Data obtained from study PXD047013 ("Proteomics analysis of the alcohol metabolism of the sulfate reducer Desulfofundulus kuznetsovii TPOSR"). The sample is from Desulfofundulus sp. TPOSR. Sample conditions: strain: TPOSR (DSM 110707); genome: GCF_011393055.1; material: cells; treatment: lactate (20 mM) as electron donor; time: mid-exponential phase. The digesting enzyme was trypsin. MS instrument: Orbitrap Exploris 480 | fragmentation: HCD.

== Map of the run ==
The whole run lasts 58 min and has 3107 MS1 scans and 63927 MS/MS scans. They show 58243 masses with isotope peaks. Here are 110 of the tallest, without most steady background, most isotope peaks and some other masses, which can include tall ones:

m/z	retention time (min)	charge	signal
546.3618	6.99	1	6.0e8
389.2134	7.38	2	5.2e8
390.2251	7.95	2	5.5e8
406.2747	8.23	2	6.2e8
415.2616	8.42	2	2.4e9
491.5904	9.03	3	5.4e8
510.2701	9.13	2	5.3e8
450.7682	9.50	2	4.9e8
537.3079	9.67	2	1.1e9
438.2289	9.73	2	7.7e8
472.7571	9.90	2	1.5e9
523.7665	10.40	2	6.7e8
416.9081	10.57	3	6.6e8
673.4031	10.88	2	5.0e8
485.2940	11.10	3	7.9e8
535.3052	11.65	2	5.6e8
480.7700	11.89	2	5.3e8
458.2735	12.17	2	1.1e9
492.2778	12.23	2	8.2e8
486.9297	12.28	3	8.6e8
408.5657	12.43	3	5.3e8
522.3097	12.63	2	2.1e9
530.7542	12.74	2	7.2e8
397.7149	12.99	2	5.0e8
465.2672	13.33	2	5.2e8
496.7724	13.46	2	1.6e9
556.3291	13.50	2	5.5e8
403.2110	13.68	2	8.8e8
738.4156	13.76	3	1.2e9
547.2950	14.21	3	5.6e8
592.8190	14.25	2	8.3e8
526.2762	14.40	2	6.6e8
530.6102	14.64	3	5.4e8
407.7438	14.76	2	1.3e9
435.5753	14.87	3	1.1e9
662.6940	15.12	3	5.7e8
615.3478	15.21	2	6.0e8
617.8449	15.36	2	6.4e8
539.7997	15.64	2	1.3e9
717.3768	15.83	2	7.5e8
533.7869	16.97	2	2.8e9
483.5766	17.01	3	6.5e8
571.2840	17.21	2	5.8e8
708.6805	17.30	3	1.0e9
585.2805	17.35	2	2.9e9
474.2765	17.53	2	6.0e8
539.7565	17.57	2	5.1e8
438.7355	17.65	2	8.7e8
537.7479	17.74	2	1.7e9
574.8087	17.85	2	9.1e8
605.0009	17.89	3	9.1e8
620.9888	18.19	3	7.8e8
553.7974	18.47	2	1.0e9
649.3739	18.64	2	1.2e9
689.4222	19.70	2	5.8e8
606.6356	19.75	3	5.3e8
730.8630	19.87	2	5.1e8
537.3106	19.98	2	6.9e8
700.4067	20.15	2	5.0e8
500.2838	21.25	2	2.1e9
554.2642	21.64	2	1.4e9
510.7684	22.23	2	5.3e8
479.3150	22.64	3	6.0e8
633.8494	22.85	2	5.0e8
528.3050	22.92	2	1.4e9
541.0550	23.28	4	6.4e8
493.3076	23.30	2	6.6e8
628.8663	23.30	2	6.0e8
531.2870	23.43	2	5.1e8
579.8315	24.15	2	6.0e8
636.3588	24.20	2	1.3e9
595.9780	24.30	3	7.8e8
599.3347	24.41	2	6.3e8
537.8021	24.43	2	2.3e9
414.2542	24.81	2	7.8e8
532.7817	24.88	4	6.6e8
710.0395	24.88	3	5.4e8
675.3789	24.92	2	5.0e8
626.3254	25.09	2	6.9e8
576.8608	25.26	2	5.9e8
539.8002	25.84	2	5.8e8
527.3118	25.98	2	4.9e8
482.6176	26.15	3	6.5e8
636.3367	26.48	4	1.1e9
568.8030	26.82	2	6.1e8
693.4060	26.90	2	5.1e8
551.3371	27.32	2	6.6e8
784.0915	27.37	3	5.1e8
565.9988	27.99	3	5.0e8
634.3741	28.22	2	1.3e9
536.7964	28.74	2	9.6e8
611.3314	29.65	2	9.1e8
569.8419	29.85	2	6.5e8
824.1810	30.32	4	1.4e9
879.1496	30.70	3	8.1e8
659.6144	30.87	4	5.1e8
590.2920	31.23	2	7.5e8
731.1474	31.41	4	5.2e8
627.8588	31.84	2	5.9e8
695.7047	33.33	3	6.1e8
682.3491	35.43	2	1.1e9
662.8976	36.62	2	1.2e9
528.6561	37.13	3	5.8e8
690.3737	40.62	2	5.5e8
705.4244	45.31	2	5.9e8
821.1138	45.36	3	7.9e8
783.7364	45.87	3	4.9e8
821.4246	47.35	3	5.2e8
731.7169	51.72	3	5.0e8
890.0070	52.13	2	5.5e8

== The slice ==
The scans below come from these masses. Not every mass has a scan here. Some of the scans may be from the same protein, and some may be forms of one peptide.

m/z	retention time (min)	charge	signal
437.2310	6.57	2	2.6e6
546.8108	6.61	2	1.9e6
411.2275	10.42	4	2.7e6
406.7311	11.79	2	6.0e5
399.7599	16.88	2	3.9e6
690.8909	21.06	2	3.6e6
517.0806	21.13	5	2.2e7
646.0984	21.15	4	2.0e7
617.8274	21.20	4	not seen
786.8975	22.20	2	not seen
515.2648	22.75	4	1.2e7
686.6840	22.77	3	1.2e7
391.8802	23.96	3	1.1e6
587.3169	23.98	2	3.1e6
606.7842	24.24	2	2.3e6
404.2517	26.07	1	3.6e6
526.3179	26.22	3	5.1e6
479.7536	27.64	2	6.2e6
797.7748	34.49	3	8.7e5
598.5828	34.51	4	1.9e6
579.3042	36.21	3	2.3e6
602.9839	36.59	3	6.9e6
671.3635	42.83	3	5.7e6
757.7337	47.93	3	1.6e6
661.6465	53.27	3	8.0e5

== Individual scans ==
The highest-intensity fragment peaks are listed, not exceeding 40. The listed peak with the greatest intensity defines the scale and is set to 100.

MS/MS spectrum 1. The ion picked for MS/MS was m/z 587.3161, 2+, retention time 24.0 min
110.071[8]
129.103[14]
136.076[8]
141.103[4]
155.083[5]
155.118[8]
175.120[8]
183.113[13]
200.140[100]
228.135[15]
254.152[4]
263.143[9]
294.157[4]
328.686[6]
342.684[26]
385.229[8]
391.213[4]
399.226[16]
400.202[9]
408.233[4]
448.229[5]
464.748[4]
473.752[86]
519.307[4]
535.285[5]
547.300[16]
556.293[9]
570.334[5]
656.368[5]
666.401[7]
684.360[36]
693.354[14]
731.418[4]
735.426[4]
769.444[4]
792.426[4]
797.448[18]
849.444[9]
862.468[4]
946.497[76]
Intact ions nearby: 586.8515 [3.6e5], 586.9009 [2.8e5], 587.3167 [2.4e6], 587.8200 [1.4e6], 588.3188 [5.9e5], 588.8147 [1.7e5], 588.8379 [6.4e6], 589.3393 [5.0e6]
Peak assignments: 263.143 y2 +IM, 400.202 y3 +H, 556.293 y5 +GV, 693.354 y6 +H, 792.426 y7 +V, 849.444 y8 +G, 946.497 y9 +P, 473.752 y9++, 228.135 b2 +NI, 200.140 a2, 155.083 int. PG, 254.152 int. PGV, 294.157 int. GVH, 391.213 int. PGVH, 448.229 int. PGVHG, 547.300 int. PGVHGV, 110.071 imm(H)
Candidate sequences:
- NIPGVHGVHIM (prob. 99%)
Source protein: Methylenetetrahydrofolate reductase (SAMN02745219_00964, A0A1M6DLP4, Desulfofundulus thermosubterraneus)

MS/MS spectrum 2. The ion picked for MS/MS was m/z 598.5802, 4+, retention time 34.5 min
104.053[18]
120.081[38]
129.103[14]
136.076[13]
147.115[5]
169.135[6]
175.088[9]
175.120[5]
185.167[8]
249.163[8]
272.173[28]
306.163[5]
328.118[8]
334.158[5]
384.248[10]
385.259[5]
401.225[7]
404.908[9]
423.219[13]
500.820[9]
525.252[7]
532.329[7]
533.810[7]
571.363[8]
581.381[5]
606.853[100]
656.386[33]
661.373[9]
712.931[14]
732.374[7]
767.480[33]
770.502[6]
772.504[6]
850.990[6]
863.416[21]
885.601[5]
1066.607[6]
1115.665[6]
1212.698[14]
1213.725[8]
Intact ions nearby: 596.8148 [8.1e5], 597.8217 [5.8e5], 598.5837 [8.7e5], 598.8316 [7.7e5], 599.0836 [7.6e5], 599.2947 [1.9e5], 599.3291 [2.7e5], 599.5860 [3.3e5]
Peak assignments: 147.115 y1 +K, 772.504 y6, 885.601 y7 +I, 500.820 y8++ +D, 1115.665 y9 +D, 1212.698 y10 +P, 606.853 y10++, 404.908 y10+++, 656.386 y11++ +V, 712.931 y12++ +I, 129.103 y1-H2O, 249.163 a2, 328.118 int. PDD, 401.225 int. GMIV, 104.053 imm(M), 136.076 imm(Y)
Candidate sequences:
- YLQTSVSGMIVPDDIVERLKK (prob. 90%)
Source protein: Methylenetetrahydrofolate reductase (SAMN02745219_00964, A0A1M6DLP4, Desulfofundulus thermosubterraneus)

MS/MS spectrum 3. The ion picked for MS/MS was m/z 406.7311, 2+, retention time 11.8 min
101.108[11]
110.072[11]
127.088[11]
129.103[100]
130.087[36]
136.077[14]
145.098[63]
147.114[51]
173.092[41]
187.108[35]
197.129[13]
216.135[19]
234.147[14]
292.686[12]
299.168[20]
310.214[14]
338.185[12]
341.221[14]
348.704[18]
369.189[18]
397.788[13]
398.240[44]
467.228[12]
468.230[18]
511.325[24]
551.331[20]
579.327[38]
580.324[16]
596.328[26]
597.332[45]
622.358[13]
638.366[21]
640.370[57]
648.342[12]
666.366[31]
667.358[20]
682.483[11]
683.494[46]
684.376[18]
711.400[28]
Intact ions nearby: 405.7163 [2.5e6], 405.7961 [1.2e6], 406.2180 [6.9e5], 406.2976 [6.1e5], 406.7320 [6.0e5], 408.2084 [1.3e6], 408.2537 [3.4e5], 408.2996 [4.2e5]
Peak assignments: 147.114 y1 +K, 341.221 y3 +PP, 398.240 y4 +G, 511.325 y5 +I, 640.370 y6 +E, 711.400 y7 +A, 173.092 b2 +TA, 129.103 y1-H2O, 130.087 y1-NH3, 622.358 y6-H2O, 648.342 b7-H2O, 145.098 a2, 101.108 imm(K)
Candidate sequences:
- TAEIGPPK (prob. 99%)
Source protein: Methylenetetrahydrofolate reductase (SAMN02745219_00964, A0A1M6DLP4, Desulfofundulus thermosubterraneus)

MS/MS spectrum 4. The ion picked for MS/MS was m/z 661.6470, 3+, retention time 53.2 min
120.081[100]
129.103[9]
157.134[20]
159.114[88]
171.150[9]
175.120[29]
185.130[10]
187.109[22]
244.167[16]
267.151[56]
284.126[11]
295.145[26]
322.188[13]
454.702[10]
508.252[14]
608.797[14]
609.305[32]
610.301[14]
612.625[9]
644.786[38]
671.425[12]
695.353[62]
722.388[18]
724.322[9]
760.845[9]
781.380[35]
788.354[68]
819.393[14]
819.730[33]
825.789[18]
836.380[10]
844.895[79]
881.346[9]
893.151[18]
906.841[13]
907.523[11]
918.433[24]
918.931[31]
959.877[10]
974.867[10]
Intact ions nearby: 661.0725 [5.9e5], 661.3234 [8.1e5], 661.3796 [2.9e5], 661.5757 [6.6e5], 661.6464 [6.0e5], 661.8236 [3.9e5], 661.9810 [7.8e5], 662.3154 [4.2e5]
Peak assignments: 175.120 y1 +R, 322.188 y2 +F, 695.353 y5 +PFE, 724.322 y12++, 788.354 y14++ +GA, 844.895 y15++ +I, 918.433 y16++ +F, 612.625 y16+++, 295.145 b2 +FF, 836.380 y15-NH3++, 267.151 a2, 120.081 imm(F), 918.931 y16++ 13C
Candidate sequences:
- FFIGAVANPFADPFEFR with a potassium ion in place of a proton (+37.956 Da) (unlocalised) (prob. 40%)
Source protein: Methylenetetrahydrofolate reductase (SAMN02745219_00964, A0A1M6DLP4, Desulfofundulus thermosubterraneus), if the peptide is right

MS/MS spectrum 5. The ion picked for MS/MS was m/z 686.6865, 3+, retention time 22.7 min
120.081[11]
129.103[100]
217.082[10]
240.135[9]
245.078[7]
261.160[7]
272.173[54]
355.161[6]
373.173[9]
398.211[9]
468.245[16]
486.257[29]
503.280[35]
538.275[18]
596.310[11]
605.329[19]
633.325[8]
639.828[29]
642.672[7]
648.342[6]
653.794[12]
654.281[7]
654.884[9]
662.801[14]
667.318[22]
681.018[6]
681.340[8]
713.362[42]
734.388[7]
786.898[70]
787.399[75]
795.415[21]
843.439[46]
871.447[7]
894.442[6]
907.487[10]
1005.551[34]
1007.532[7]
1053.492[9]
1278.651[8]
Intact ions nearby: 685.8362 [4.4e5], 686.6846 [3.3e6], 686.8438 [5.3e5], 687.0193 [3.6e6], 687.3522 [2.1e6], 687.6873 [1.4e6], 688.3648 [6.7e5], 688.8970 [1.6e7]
Peak assignments: no assignments
Candidate sequences: unknown

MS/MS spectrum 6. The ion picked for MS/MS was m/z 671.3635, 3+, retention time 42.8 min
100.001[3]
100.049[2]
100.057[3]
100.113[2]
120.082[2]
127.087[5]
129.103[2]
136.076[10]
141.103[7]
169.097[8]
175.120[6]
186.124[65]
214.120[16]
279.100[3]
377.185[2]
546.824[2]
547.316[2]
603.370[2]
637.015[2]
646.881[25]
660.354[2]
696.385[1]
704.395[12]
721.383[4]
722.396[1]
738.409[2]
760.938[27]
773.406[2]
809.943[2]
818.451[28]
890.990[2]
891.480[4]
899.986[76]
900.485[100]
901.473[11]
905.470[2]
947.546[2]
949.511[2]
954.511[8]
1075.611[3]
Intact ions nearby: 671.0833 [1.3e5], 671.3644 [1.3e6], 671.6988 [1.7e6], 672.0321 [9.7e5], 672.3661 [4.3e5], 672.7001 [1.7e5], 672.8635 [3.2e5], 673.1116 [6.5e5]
Peak assignments: no assignments
Candidate sequences: unidentified

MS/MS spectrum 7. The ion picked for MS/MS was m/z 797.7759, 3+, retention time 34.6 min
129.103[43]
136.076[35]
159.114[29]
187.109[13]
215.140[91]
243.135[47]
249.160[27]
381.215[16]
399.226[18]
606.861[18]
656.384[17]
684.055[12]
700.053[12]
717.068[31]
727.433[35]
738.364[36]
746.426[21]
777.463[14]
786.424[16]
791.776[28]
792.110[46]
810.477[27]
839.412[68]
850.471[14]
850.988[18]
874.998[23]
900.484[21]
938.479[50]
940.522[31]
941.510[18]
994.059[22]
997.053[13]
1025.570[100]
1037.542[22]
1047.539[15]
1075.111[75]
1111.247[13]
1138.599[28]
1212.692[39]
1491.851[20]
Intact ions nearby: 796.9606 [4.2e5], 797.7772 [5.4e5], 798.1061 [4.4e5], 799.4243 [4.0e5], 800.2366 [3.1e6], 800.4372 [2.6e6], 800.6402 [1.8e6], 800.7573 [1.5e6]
Peak assignments: 1212.692 y10, 656.384 y11++ +V, 850.471 y15++, 129.103 y1-H2O, 249.160 a2, 136.076 imm(Y)
Candidate sequences:
- YLQTSVSGMIVPDDIVERLKK (prob. 60%)
Source protein: Methylenetetrahydrofolate reductase (SAMN02745219_00964, A0A1M6DLP4, Desulfofundulus thermosubterraneus), if the peptide is right

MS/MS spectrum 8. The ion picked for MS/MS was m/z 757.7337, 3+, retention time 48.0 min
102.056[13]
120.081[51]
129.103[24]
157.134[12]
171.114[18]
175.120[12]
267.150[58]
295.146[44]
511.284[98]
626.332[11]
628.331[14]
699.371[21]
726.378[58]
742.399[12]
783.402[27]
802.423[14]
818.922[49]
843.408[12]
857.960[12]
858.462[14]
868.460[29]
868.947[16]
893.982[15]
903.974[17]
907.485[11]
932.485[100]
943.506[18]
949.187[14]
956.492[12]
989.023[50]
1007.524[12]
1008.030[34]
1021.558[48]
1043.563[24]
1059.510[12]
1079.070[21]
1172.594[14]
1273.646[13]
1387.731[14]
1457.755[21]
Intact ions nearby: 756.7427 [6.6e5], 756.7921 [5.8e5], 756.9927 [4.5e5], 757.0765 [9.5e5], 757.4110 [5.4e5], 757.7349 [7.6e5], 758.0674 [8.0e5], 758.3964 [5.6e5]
Peak assignments: 175.120 y1 +R, 1021.558 y8, 511.284 y8++, 726.378 y12++, 783.402 y13++ +N, 818.922 y14++ +A, 868.460 y15++ +V, 903.974 y16++ +A, 932.485 y17++ +G, 989.023 y18++ +I, 295.146 b2 +FF, 907.485 y7-NH3, 802.423 b8-H2O, 267.150 a2, 171.114 int. IG, 102.056 imm(E), 120.081 imm(F)
Candidate sequences:
- FFIGAVANPFADPFEFRVAR (prob. 90%)
Source protein: Methylenetetrahydrofolate reductase (SAMN02745219_00964, A0A1M6DLP4, Desulfofundulus thermosubterraneus)

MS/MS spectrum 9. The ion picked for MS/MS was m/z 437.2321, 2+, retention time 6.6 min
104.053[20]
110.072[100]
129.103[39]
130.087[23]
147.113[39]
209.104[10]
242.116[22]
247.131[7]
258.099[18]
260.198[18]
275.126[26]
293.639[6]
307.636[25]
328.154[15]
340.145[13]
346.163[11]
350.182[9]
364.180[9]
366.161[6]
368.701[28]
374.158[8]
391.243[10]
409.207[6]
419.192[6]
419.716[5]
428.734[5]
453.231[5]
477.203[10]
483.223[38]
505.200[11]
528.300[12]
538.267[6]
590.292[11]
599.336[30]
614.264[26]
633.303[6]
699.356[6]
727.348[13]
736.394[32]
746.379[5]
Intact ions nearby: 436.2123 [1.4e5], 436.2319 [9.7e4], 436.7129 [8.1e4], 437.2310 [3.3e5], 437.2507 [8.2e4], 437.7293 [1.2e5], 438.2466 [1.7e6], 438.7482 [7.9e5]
Peak assignments: 147.113 y1 +K, 260.198 y2 +L, 391.243 y3 +M, 528.300 y4 +H, 599.336 y5 +A, 736.394 y6 +H, 368.701 y6++, 275.126 b2 +HH, 346.163 b3 +A, 483.223 b4 +H, 242.116 b4++, 614.264 b5 +M, 307.636 b5++, 727.348 b6 +L, 364.180 b6++, 129.103 y1-H2O, 130.087 y1-NH3, 328.154 b3-H2O, 247.131 a2, 699.356 a6, 209.104 int. HA, 340.145 int. AHM, 453.231 int. AHML, 477.203 int. HAHM, 104.053 imm(M), 110.072 imm(H)
Candidate sequences:
- HHAHMLK (prob. 99%)
Source protein: Methylenetetrahydrofolate reductase (SAMN02745219_00964, A0A1M6DLP4, Desulfofundulus thermosubterraneus)

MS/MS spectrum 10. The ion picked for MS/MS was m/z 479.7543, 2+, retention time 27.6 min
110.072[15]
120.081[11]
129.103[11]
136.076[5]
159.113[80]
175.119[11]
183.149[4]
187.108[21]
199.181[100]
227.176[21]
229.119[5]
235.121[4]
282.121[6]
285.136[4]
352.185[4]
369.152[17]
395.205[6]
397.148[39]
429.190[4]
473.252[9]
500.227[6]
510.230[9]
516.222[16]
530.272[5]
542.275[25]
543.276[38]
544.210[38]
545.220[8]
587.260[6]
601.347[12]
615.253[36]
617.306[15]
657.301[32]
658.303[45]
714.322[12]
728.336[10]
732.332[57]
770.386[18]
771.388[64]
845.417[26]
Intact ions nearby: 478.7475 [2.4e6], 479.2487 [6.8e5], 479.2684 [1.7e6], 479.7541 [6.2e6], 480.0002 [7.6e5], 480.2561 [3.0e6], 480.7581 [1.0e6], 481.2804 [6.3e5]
Peak assignments: 473.252 y4, 530.272 y5 +G, 617.306 y6 +S, 732.332 y7 +D, 845.417 y8 +L, 227.176 b2 +LL, 770.386 b7, 714.322 y7-H2O, 199.181 a2, 282.121 int. SGH, 397.148 int. DSGH, 429.190 int. SGHF, 110.072 imm(H), 120.081 imm(F)
Candidate sequences:
- LLDSGHFAV (prob. 99%)
Source protein: Methylenetetrahydrofolate reductase (SAMN02745219_00964, A0A1M6DLP4, Desulfofundulus thermosubterraneus)

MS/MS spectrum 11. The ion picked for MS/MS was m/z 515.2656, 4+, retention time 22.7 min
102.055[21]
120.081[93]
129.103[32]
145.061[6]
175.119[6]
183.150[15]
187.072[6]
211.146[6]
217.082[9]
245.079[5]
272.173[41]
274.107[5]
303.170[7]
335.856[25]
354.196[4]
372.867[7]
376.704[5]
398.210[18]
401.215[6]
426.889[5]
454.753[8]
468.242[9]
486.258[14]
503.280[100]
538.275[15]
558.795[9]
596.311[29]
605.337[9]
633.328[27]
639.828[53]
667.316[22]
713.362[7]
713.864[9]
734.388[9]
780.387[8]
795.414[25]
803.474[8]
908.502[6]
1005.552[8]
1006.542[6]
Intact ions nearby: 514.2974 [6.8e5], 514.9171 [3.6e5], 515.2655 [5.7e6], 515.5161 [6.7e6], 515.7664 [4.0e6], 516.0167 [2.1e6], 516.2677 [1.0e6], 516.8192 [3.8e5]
Peak assignments: no assignments
Candidate sequences: no peptide assigned

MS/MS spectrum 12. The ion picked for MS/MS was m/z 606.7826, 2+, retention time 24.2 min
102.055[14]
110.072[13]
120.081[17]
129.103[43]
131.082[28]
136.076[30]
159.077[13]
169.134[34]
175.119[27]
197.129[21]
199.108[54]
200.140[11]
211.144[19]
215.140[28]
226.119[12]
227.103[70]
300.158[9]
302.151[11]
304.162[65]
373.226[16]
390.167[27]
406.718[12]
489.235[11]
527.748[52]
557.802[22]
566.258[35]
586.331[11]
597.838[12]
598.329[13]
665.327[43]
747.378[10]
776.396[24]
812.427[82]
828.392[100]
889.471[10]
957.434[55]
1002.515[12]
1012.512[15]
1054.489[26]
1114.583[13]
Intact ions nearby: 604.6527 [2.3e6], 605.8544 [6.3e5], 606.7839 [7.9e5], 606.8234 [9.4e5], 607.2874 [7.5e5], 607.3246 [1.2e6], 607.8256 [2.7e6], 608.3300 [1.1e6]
Peak assignments: 175.119 y1 +R, 304.162 y2 +E, 566.258 y4 +FD, 665.327 y5 +V, 828.392 y6 +Y, 957.434 y7 +E, 1054.489 y8 +P, 527.748 y8++, 159.077 b2 +SA, 131.082 a2, 199.108 int. PE-CO, 227.103 int. PE, 390.167 int. PEY, 489.235 int. PEYV, 102.055 imm(E), 120.081 imm(F), 136.076 imm(Y)
Candidate sequences:
- SAPEYVFDER (prob. 99%)
Source protein: SAM-dependent methyltransferase, MidA family (SAMN02745219_02514, A0A1M6J5F2, Desulfofundulus thermosubterraneus)

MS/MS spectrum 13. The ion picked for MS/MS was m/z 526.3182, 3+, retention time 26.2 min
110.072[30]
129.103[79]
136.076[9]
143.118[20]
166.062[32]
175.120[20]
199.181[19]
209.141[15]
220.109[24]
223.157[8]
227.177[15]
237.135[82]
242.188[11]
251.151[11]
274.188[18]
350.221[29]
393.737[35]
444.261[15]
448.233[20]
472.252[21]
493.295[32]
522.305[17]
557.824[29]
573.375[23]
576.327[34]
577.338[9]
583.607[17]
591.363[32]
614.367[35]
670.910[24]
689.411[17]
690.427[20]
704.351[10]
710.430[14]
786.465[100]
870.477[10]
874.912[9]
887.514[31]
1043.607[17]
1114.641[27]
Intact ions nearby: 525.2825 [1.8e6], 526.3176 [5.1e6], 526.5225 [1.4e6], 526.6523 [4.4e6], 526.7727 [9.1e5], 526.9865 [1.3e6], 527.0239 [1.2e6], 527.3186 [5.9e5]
Peak assignments: 175.120 y1 +R, 448.233 y3 +SW, 576.327 y4 +K, 689.411 y5 +L, 786.465 y6 +P, 393.737 y6++, 887.514 y7 +T, 444.261 y7++, 1043.607 y9 +GV, 522.305 y9++, 1114.641 y10 +A, 557.824 y10++, 614.367 y11++ +L, 670.910 y12++ +I, 493.295 y13+++ +H, 237.135 b2 +VH, 350.221 b3 +I, 591.363 b6 +LAG, 690.427 b7 +V, 209.141 a2, 199.181 int. IL-CO, 223.157 int. HI-CO, 227.177 int. IL, 242.188 int. LK, 251.151 int. HI, 110.072 imm(H)
Candidate sequences:
- VHILAGVTPLKSWR (prob. 99%)
Source protein: Methylenetetrahydrofolate reductase (SAMN02745219_00964, A0A1M6DLP4, Desulfofundulus thermosubterraneus)

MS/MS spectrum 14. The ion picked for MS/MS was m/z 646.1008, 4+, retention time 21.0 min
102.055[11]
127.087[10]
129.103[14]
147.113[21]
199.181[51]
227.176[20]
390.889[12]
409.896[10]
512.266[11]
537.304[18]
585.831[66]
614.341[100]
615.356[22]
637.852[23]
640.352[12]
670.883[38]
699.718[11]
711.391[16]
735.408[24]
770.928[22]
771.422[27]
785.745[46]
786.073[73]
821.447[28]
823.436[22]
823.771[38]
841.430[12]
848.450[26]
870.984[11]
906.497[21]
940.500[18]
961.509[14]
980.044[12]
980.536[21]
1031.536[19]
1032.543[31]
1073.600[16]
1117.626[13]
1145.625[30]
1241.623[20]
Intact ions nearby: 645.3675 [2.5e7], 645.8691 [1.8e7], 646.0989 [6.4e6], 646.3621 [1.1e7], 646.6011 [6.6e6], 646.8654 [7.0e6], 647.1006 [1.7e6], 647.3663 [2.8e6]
Peak assignments: 640.352 y6, 711.391 y7 +A, 848.450 y8 +H, 1073.600 y10 +PK, 537.304 y10++, 585.831 y11++ +P, 390.889 y11+++, 614.341 y12++ +G, 409.896 y12+++, 670.883 y13++ +I, 735.408 y14++ +E, 770.928 y15++ +A, 821.447 y16++ +T, 870.984 y17++ +V, 906.497 y18++ +A, 980.044 y19++ +F, 785.745 y23+++, 823.436 y24+++ +L, 227.176 b2 +LL, 841.430 b8, 940.500 b9 +V, 1241.623 b12 +TAE, 512.266 b10-H2O++, 199.181 a2, 102.055 imm(E), 771.422 y15++ 13C, 786.073 y23+++ 13C, 823.771 y24+++ 13C
Candidate sequences:
- LLDSGHFAVTAEIGPPKHASAHGIR (prob. 99%)
Source protein: Methylenetetrahydrofolate reductase (SAMN02745219_00964, A0A1M6DLP4, Desulfofundulus thermosubterraneus)

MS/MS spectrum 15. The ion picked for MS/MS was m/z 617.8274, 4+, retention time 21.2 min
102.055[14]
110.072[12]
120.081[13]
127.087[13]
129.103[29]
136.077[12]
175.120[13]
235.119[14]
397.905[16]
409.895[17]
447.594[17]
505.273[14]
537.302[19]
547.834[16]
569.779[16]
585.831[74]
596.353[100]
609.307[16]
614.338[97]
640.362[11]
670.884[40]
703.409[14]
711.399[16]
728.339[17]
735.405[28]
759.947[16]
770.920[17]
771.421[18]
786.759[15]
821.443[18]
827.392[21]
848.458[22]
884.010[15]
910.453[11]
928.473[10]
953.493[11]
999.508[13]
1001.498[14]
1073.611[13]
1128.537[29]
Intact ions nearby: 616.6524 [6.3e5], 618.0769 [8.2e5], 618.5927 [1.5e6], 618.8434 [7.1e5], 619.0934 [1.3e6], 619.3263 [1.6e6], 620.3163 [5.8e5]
Against scan 14, this peptide measures about 113.09 Da lighter. Shared peaks include scan 14's y10++, y11++, y12++, y12+++, y13++, y14++, y15++ and y16++. Moved by the same mass: scan 14's b8 to 728.339 (b7 here), b9 to 827.392 (b8 here), b12 to 1128.537 (b11 here).
Peak assignments: 175.120 y1 +R, 640.362 y6, 711.399 y7 +A, 848.458 y8 +H, 1073.611 y10 +PK, 537.302 y10++, 585.831 y11++ +P, 614.338 y12++ +G, 409.895 y12+++, 670.884 y13++ +I, 447.594 y13+++, 735.405 y14++ +E, 770.920 y15++ +A, 821.443 y16++ +T, 728.339 b7, 827.392 b8 +V, 999.508 b10 +TA, 1128.537 b11 +E, 910.453 b9-H2O, 102.055 imm(E), 110.072 imm(H), 120.081 imm(F), 771.421 y15++ 13C
Candidate sequences:
- LDSGHFAVTAEIGPPKHASAHGIR (prob. 99%)
Source protein: Methylenetetrahydrofolate reductase (SAMN02745219_00964, A0A1M6DLP4, Desulfofundulus thermosubterraneus)

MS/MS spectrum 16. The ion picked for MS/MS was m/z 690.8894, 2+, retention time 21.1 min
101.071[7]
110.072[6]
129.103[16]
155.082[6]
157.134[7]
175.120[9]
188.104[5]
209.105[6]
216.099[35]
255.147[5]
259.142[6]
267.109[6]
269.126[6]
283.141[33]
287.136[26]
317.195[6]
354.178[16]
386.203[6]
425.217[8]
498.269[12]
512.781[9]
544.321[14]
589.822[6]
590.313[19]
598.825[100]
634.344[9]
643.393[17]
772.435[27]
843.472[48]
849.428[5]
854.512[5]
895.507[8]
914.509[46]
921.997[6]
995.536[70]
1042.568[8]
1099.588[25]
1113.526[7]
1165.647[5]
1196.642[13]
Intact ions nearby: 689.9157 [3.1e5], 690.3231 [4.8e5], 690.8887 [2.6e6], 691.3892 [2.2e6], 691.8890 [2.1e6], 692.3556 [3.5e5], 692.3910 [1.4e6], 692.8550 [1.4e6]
Peak assignments: 175.120 y1 +R, 317.195 y3 +AA, 544.321 y5 +NL, 643.393 y6 +V, 772.435 y7 +E, 843.472 y8 +A, 914.509 y9 +A, 1042.568 y10 +Q, 1099.588 y11 +G, 1196.642 y12 +P, 598.825 y12++, 634.344 y13++ +A, 512.781 y10-H2O++, 589.822 y12-H2O++, 590.313 y12-NH3++, 157.134 a2, 155.082 int. PG, 283.141 int. PGQ, 354.178 int. APGQ, 425.217 int. PGQAA, 101.071 imm(Q)
Candidate sequences:
- LAPGQAAEVNLAAR (prob. 99%)
Source protein: SAM-dependent methyltransferase, MidA family (SAMN02745219_02514, A0A1M6J5F2, Desulfofundulus thermosubterraneus)

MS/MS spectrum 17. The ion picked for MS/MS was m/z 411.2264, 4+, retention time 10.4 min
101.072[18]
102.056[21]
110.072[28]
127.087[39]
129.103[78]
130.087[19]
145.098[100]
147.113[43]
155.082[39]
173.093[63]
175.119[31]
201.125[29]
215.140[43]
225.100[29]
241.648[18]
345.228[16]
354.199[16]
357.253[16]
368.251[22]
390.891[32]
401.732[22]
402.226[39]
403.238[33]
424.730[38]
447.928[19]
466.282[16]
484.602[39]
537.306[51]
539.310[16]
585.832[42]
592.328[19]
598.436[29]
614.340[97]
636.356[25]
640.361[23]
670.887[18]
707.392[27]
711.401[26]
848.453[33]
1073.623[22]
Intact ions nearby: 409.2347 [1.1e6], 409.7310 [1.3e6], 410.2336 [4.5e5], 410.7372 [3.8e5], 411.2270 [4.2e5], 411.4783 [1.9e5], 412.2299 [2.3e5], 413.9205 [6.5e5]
Relative to scan 15, the neutral mass is about 826.40 Da lighter. The peaks in common include scan 15's y1, y6, y7, y8, y10++, y11++, y12++ and y13++.
Peak assignments: 175.119 y1 +R, 345.228 y3 +GI, 241.648 y4++ +H, 640.361 y6 +SA, 711.401 y7 +A, 848.453 y8 +H, 424.730 y8++, 537.306 y10++ +PK, 585.832 y11++ +P, 390.891 y11+++, 614.340 y12++ +G, 670.887 y13++ +I, 173.093 b2 +TA, 155.082 b2-H2O, 145.098 a2, 592.328 int. PKHASA, 102.056 imm(E), 110.072 imm(H)
Candidate sequences:
- TAEIGPPKHASAHGIR (prob. 99%)
Source protein: Methylenetetrahydrofolate reductase (SAMN02745219_00964, A0A1M6DLP4, Desulfofundulus thermosubterraneus)

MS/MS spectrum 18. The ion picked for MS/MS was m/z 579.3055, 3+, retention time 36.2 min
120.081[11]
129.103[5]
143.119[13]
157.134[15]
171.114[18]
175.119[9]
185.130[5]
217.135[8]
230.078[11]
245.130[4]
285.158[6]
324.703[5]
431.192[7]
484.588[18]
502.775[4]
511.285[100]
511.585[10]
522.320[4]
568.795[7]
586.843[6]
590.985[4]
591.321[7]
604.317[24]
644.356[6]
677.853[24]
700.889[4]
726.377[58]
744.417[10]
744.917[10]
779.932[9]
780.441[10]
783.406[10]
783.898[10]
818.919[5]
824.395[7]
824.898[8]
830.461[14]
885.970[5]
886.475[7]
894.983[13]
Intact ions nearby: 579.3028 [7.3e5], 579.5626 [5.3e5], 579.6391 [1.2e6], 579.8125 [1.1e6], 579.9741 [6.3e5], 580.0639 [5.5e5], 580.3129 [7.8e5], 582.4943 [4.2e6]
Compared with scan 8, this peptide measures about 535.28 Da lighter. Recurring here: that scan's y1, y8++, y12++, y13++ and y14++.
Peak assignments: 175.119 y1 +R, 324.703 y5++, 511.285 y8++ +PFE, 568.795 y9++ +D, 604.317 y10++ +A, 677.853 y11++ +F, 726.377 y12++ +P, 484.588 y12+++, 783.406 y13++ +N, 818.919 y14++ +A, 171.114 b2 +VA, 285.158 b3 +N, 502.775 y8-NH3++, 143.119 a2, 217.135 int. PF-CO, 245.130 int. PF, 431.192 int. PFAD, 120.081 imm(F)
Candidate sequences:
- VANPFADPFEFRVAR (prob. 99%)
Source protein: Methylenetetrahydrofolate reductase (SAMN02745219_00964, A0A1M6DLP4, Desulfofundulus thermosubterraneus)

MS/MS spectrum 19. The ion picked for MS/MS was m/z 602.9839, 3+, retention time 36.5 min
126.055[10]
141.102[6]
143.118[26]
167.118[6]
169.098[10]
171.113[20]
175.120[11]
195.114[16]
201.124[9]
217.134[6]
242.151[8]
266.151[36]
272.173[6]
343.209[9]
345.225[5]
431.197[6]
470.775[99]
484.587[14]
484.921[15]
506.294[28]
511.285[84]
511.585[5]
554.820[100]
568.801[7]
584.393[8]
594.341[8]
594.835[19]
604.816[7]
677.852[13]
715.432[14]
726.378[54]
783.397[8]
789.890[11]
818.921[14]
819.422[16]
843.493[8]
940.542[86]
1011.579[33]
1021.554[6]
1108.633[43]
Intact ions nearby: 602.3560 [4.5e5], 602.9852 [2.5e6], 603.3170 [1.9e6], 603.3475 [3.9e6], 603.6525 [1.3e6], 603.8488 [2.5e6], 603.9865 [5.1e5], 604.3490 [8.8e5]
Against scan 18, this peptide measures about 71.04 Da heavier. The peaks in common include that scan's y1, y8++, y9++, y11++, y12++, y13++ and y14++. Shifted by that mass: scan 18's b2 to 242.151 (b3 here).
Peak assignments: 175.120 y1 +R, 345.225 y3 +VA, 1021.554 y8, 511.285 y8++, 568.801 y9++ +D, 677.852 y11++ +FA, 726.378 y12++ +P, 783.397 y13++ +N, 818.921 y14++ +A, 171.113 b2 +AV, 242.151 b3 +A, 143.118 a2, 431.197 int. PFAD, 819.422 y14++ 13C
Candidate sequences:
- AVANPFADPFEFRVAR (prob. 99%)
Source protein: Methylenetetrahydrofolate reductase (SAMN02745219_00964, A0A1M6DLP4, Desulfofundulus thermosubterraneus)

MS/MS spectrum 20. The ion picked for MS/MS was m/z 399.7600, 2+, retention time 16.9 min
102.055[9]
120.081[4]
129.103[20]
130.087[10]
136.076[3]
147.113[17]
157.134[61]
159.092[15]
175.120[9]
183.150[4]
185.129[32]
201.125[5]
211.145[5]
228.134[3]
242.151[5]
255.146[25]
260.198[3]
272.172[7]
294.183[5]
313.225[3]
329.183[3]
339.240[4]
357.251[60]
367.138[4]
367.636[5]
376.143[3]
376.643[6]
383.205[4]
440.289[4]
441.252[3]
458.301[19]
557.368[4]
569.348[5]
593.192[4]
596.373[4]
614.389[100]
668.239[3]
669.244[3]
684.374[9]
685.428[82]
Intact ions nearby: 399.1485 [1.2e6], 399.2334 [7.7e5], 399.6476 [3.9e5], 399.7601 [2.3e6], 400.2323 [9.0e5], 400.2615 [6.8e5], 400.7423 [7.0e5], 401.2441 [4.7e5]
Peak assignments: 147.113 y1 +K, 260.198 y2 +L, 357.251 y3 +P, 458.301 y4 +T, 557.368 y5 +V, 614.389 y6 +G, 685.428 y7 +A, 185.129 b2 +LA, 242.151 b3 +G, 129.103 y1-H2O, 130.087 y1-NH3, 339.240 y3-H2O, 440.289 y4-H2O, 157.134 a2, 183.150 int. PL-CO, 201.125 int. VT, 211.145 int. PL, 228.134 int. AGV, 329.183 int. AGVT
Candidate sequences:
- LAGVTPLK (prob. 99%)
Source protein: Methylenetetrahydrofolate reductase (SAMN02745219_00964, A0A1M6DLP4, Desulfofundulus thermosubterraneus)

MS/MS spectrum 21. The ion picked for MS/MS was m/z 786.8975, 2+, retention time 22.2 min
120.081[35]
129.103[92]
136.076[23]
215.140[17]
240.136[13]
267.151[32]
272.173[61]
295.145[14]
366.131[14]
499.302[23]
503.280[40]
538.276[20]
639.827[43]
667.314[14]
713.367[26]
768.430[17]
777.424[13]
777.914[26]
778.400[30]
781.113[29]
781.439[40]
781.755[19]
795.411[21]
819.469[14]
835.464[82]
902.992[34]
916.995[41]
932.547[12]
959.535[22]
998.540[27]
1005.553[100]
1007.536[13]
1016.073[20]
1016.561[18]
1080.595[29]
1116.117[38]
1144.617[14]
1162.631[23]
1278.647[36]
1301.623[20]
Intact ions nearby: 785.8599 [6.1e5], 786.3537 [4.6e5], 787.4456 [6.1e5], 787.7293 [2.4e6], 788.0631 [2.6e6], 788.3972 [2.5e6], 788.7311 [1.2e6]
Peak assignments: 272.173 y2 +PR, 538.276 y4 +HE, 667.314 y5 +E, 795.411 y6 +K, 1005.553 y8 +PI, 503.280 y8++, 1278.647 y11 +SGE, 639.827 y11++, 713.367 y12++ +F, 295.145 b2 +FF, 1301.623 b11, 267.151 a2, 120.081 imm(F)
Candidate sequences:
- FFSGEPIKEHEPR (prob. 99%)
Source protein: Methylenetetrahydrofolate reductase (SAMN02745219_00964, A0A1M6DLP4, Desulfofundulus thermosubterraneus)

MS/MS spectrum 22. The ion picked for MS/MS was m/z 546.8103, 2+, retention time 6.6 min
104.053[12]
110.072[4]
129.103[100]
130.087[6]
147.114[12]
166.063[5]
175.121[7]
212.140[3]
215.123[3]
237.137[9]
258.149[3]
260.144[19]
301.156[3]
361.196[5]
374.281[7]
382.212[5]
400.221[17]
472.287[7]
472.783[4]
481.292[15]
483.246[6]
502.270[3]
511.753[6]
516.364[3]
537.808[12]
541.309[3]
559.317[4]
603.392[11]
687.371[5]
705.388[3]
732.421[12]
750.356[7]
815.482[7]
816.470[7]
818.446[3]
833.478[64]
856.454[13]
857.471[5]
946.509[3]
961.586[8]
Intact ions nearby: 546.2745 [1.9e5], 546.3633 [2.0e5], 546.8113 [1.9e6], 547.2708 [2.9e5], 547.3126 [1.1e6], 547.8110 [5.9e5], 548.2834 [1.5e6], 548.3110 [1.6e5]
Peak assignments: 147.114 y1 +K, 516.364 y4 +KLQ, 603.392 y5 +S, 732.421 y6 +E, 833.478 y7 +T, 961.586 y8 +K, 481.292 y8++, 260.144 b2 +MK, 361.196 b3 +T, 818.446 b7, 946.509 b8 +Q, 129.103 y1-H2O, 130.087 y1-NH3, 258.149 y2-NH3, 815.482 y7-H2O, 472.287 y8-H2O++, 472.783 y8-NH3++, 537.808 precursor-H2O++, 104.053 imm(M)
Candidate sequences:
- MKTESKLQK (prob. 99%)
Source protein: Methylenetetrahydrofolate reductase (SAMN02745219_00964, A0A1M6DLP4, Desulfofundulus thermosubterraneus)

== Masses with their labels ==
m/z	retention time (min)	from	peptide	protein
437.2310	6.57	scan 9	HHAHMLK	Methylenetetrahydrofolate reductase (A0A1M6DLP4)
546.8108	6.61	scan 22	MKTESKLQK	Methylenetetrahydrofolate reductase (A0A1M6DLP4)
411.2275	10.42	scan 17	TAEIGPPKHASAHGIR	Methylenetetrahydrofolate reductase (A0A1M6DLP4)
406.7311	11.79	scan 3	TAEIGPPK	Methylenetetrahydrofolate reductase (A0A1M6DLP4)
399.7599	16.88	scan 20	LAGVTPLK	Methylenetetrahydrofolate reductase (A0A1M6DLP4)
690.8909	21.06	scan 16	LAPGQAAEVNLAAR	SAM-dependent methyltransferase, MidA family (A0A1M6J5F2)
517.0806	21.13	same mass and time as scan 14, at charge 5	LLDSGHFAVTAEIGPPKHASAHGIR	Methylenetetrahydrofolate reductase (A0A1M6DLP4)
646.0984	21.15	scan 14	LLDSGHFAVTAEIGPPKHASAHGIR	Methylenetetrahydrofolate reductase (A0A1M6DLP4)
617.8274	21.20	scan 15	LDSGHFAVTAEIGPPKHASAHGIR	Methylenetetrahydrofolate reductase (A0A1M6DLP4)
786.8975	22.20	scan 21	FFSGEPIKEHEPR	Methylenetetrahydrofolate reductase (A0A1M6DLP4)
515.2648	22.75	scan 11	unknown	-
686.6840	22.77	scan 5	unknown	-
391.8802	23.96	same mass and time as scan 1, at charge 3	NIPGVHGVHIM	Methylenetetrahydrofolate reductase (A0A1M6DLP4)
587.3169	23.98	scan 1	NIPGVHGVHIM	Methylenetetrahydrofolate reductase (A0A1M6DLP4)
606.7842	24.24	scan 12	SAPEYVFDER	SAM-dependent methyltransferase, MidA family (A0A1M6J5F2)
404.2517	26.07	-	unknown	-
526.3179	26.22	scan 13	VHILAGVTPLKSWR	Methylenetetrahydrofolate reductase (A0A1M6DLP4)
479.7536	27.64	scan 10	LLDSGHFAV	Methylenetetrahydrofolate reductase (A0A1M6DLP4)
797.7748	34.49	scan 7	YLQTSVSGMIVPDDIVERLKK (uncertain)	Methylenetetrahydrofolate reductase (A0A1M6DLP4), if the peptide is right
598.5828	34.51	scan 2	YLQTSVSGMIVPDDIVERLKK	Methylenetetrahydrofolate reductase (A0A1M6DLP4)
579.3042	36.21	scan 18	VANPFADPFEFRVAR	Methylenetetrahydrofolate reductase (A0A1M6DLP4)
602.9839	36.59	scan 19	AVANPFADPFEFRVAR	Methylenetetrahydrofolate reductase (A0A1M6DLP4)
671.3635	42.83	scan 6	unknown	-
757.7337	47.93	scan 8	FFIGAVANPFADPFEFRVAR	Methylenetetrahydrofolate reductase (A0A1M6DLP4)
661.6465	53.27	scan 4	FFIGAVANPFADPFEFR, carrying a potassium ion in place of a proton (+37.956 Da) at an undetermined site (only a guess)	Methylenetetrahydrofolate reductase (A0A1M6DLP4), if the peptide is right

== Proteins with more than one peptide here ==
- Scans 1, 2, 3, 8, 9, 10, 13, 14, 15, 17, 18, 19, 20, 21 and 22: 15 peptides of Methylenetetrahydrofolate reductase (SAMN02745219_00964, A0A1M6DLP4, Desulfofundulus thermosubterraneus). These scans cover residues 1-41, 144-176, 215-228, 232-252 and 273-283 of its 307 residues. Scans 4 and 7 may belong here too.
- Scans 12 and 16: 2 peptides of SAM-dependent methyltransferase, MidA family (SAMN02745219_02514, A0A1M6J5F2, Desulfofundulus thermosubterraneus). These scans cover residues 213-226 and 326-335 of its 383 residues.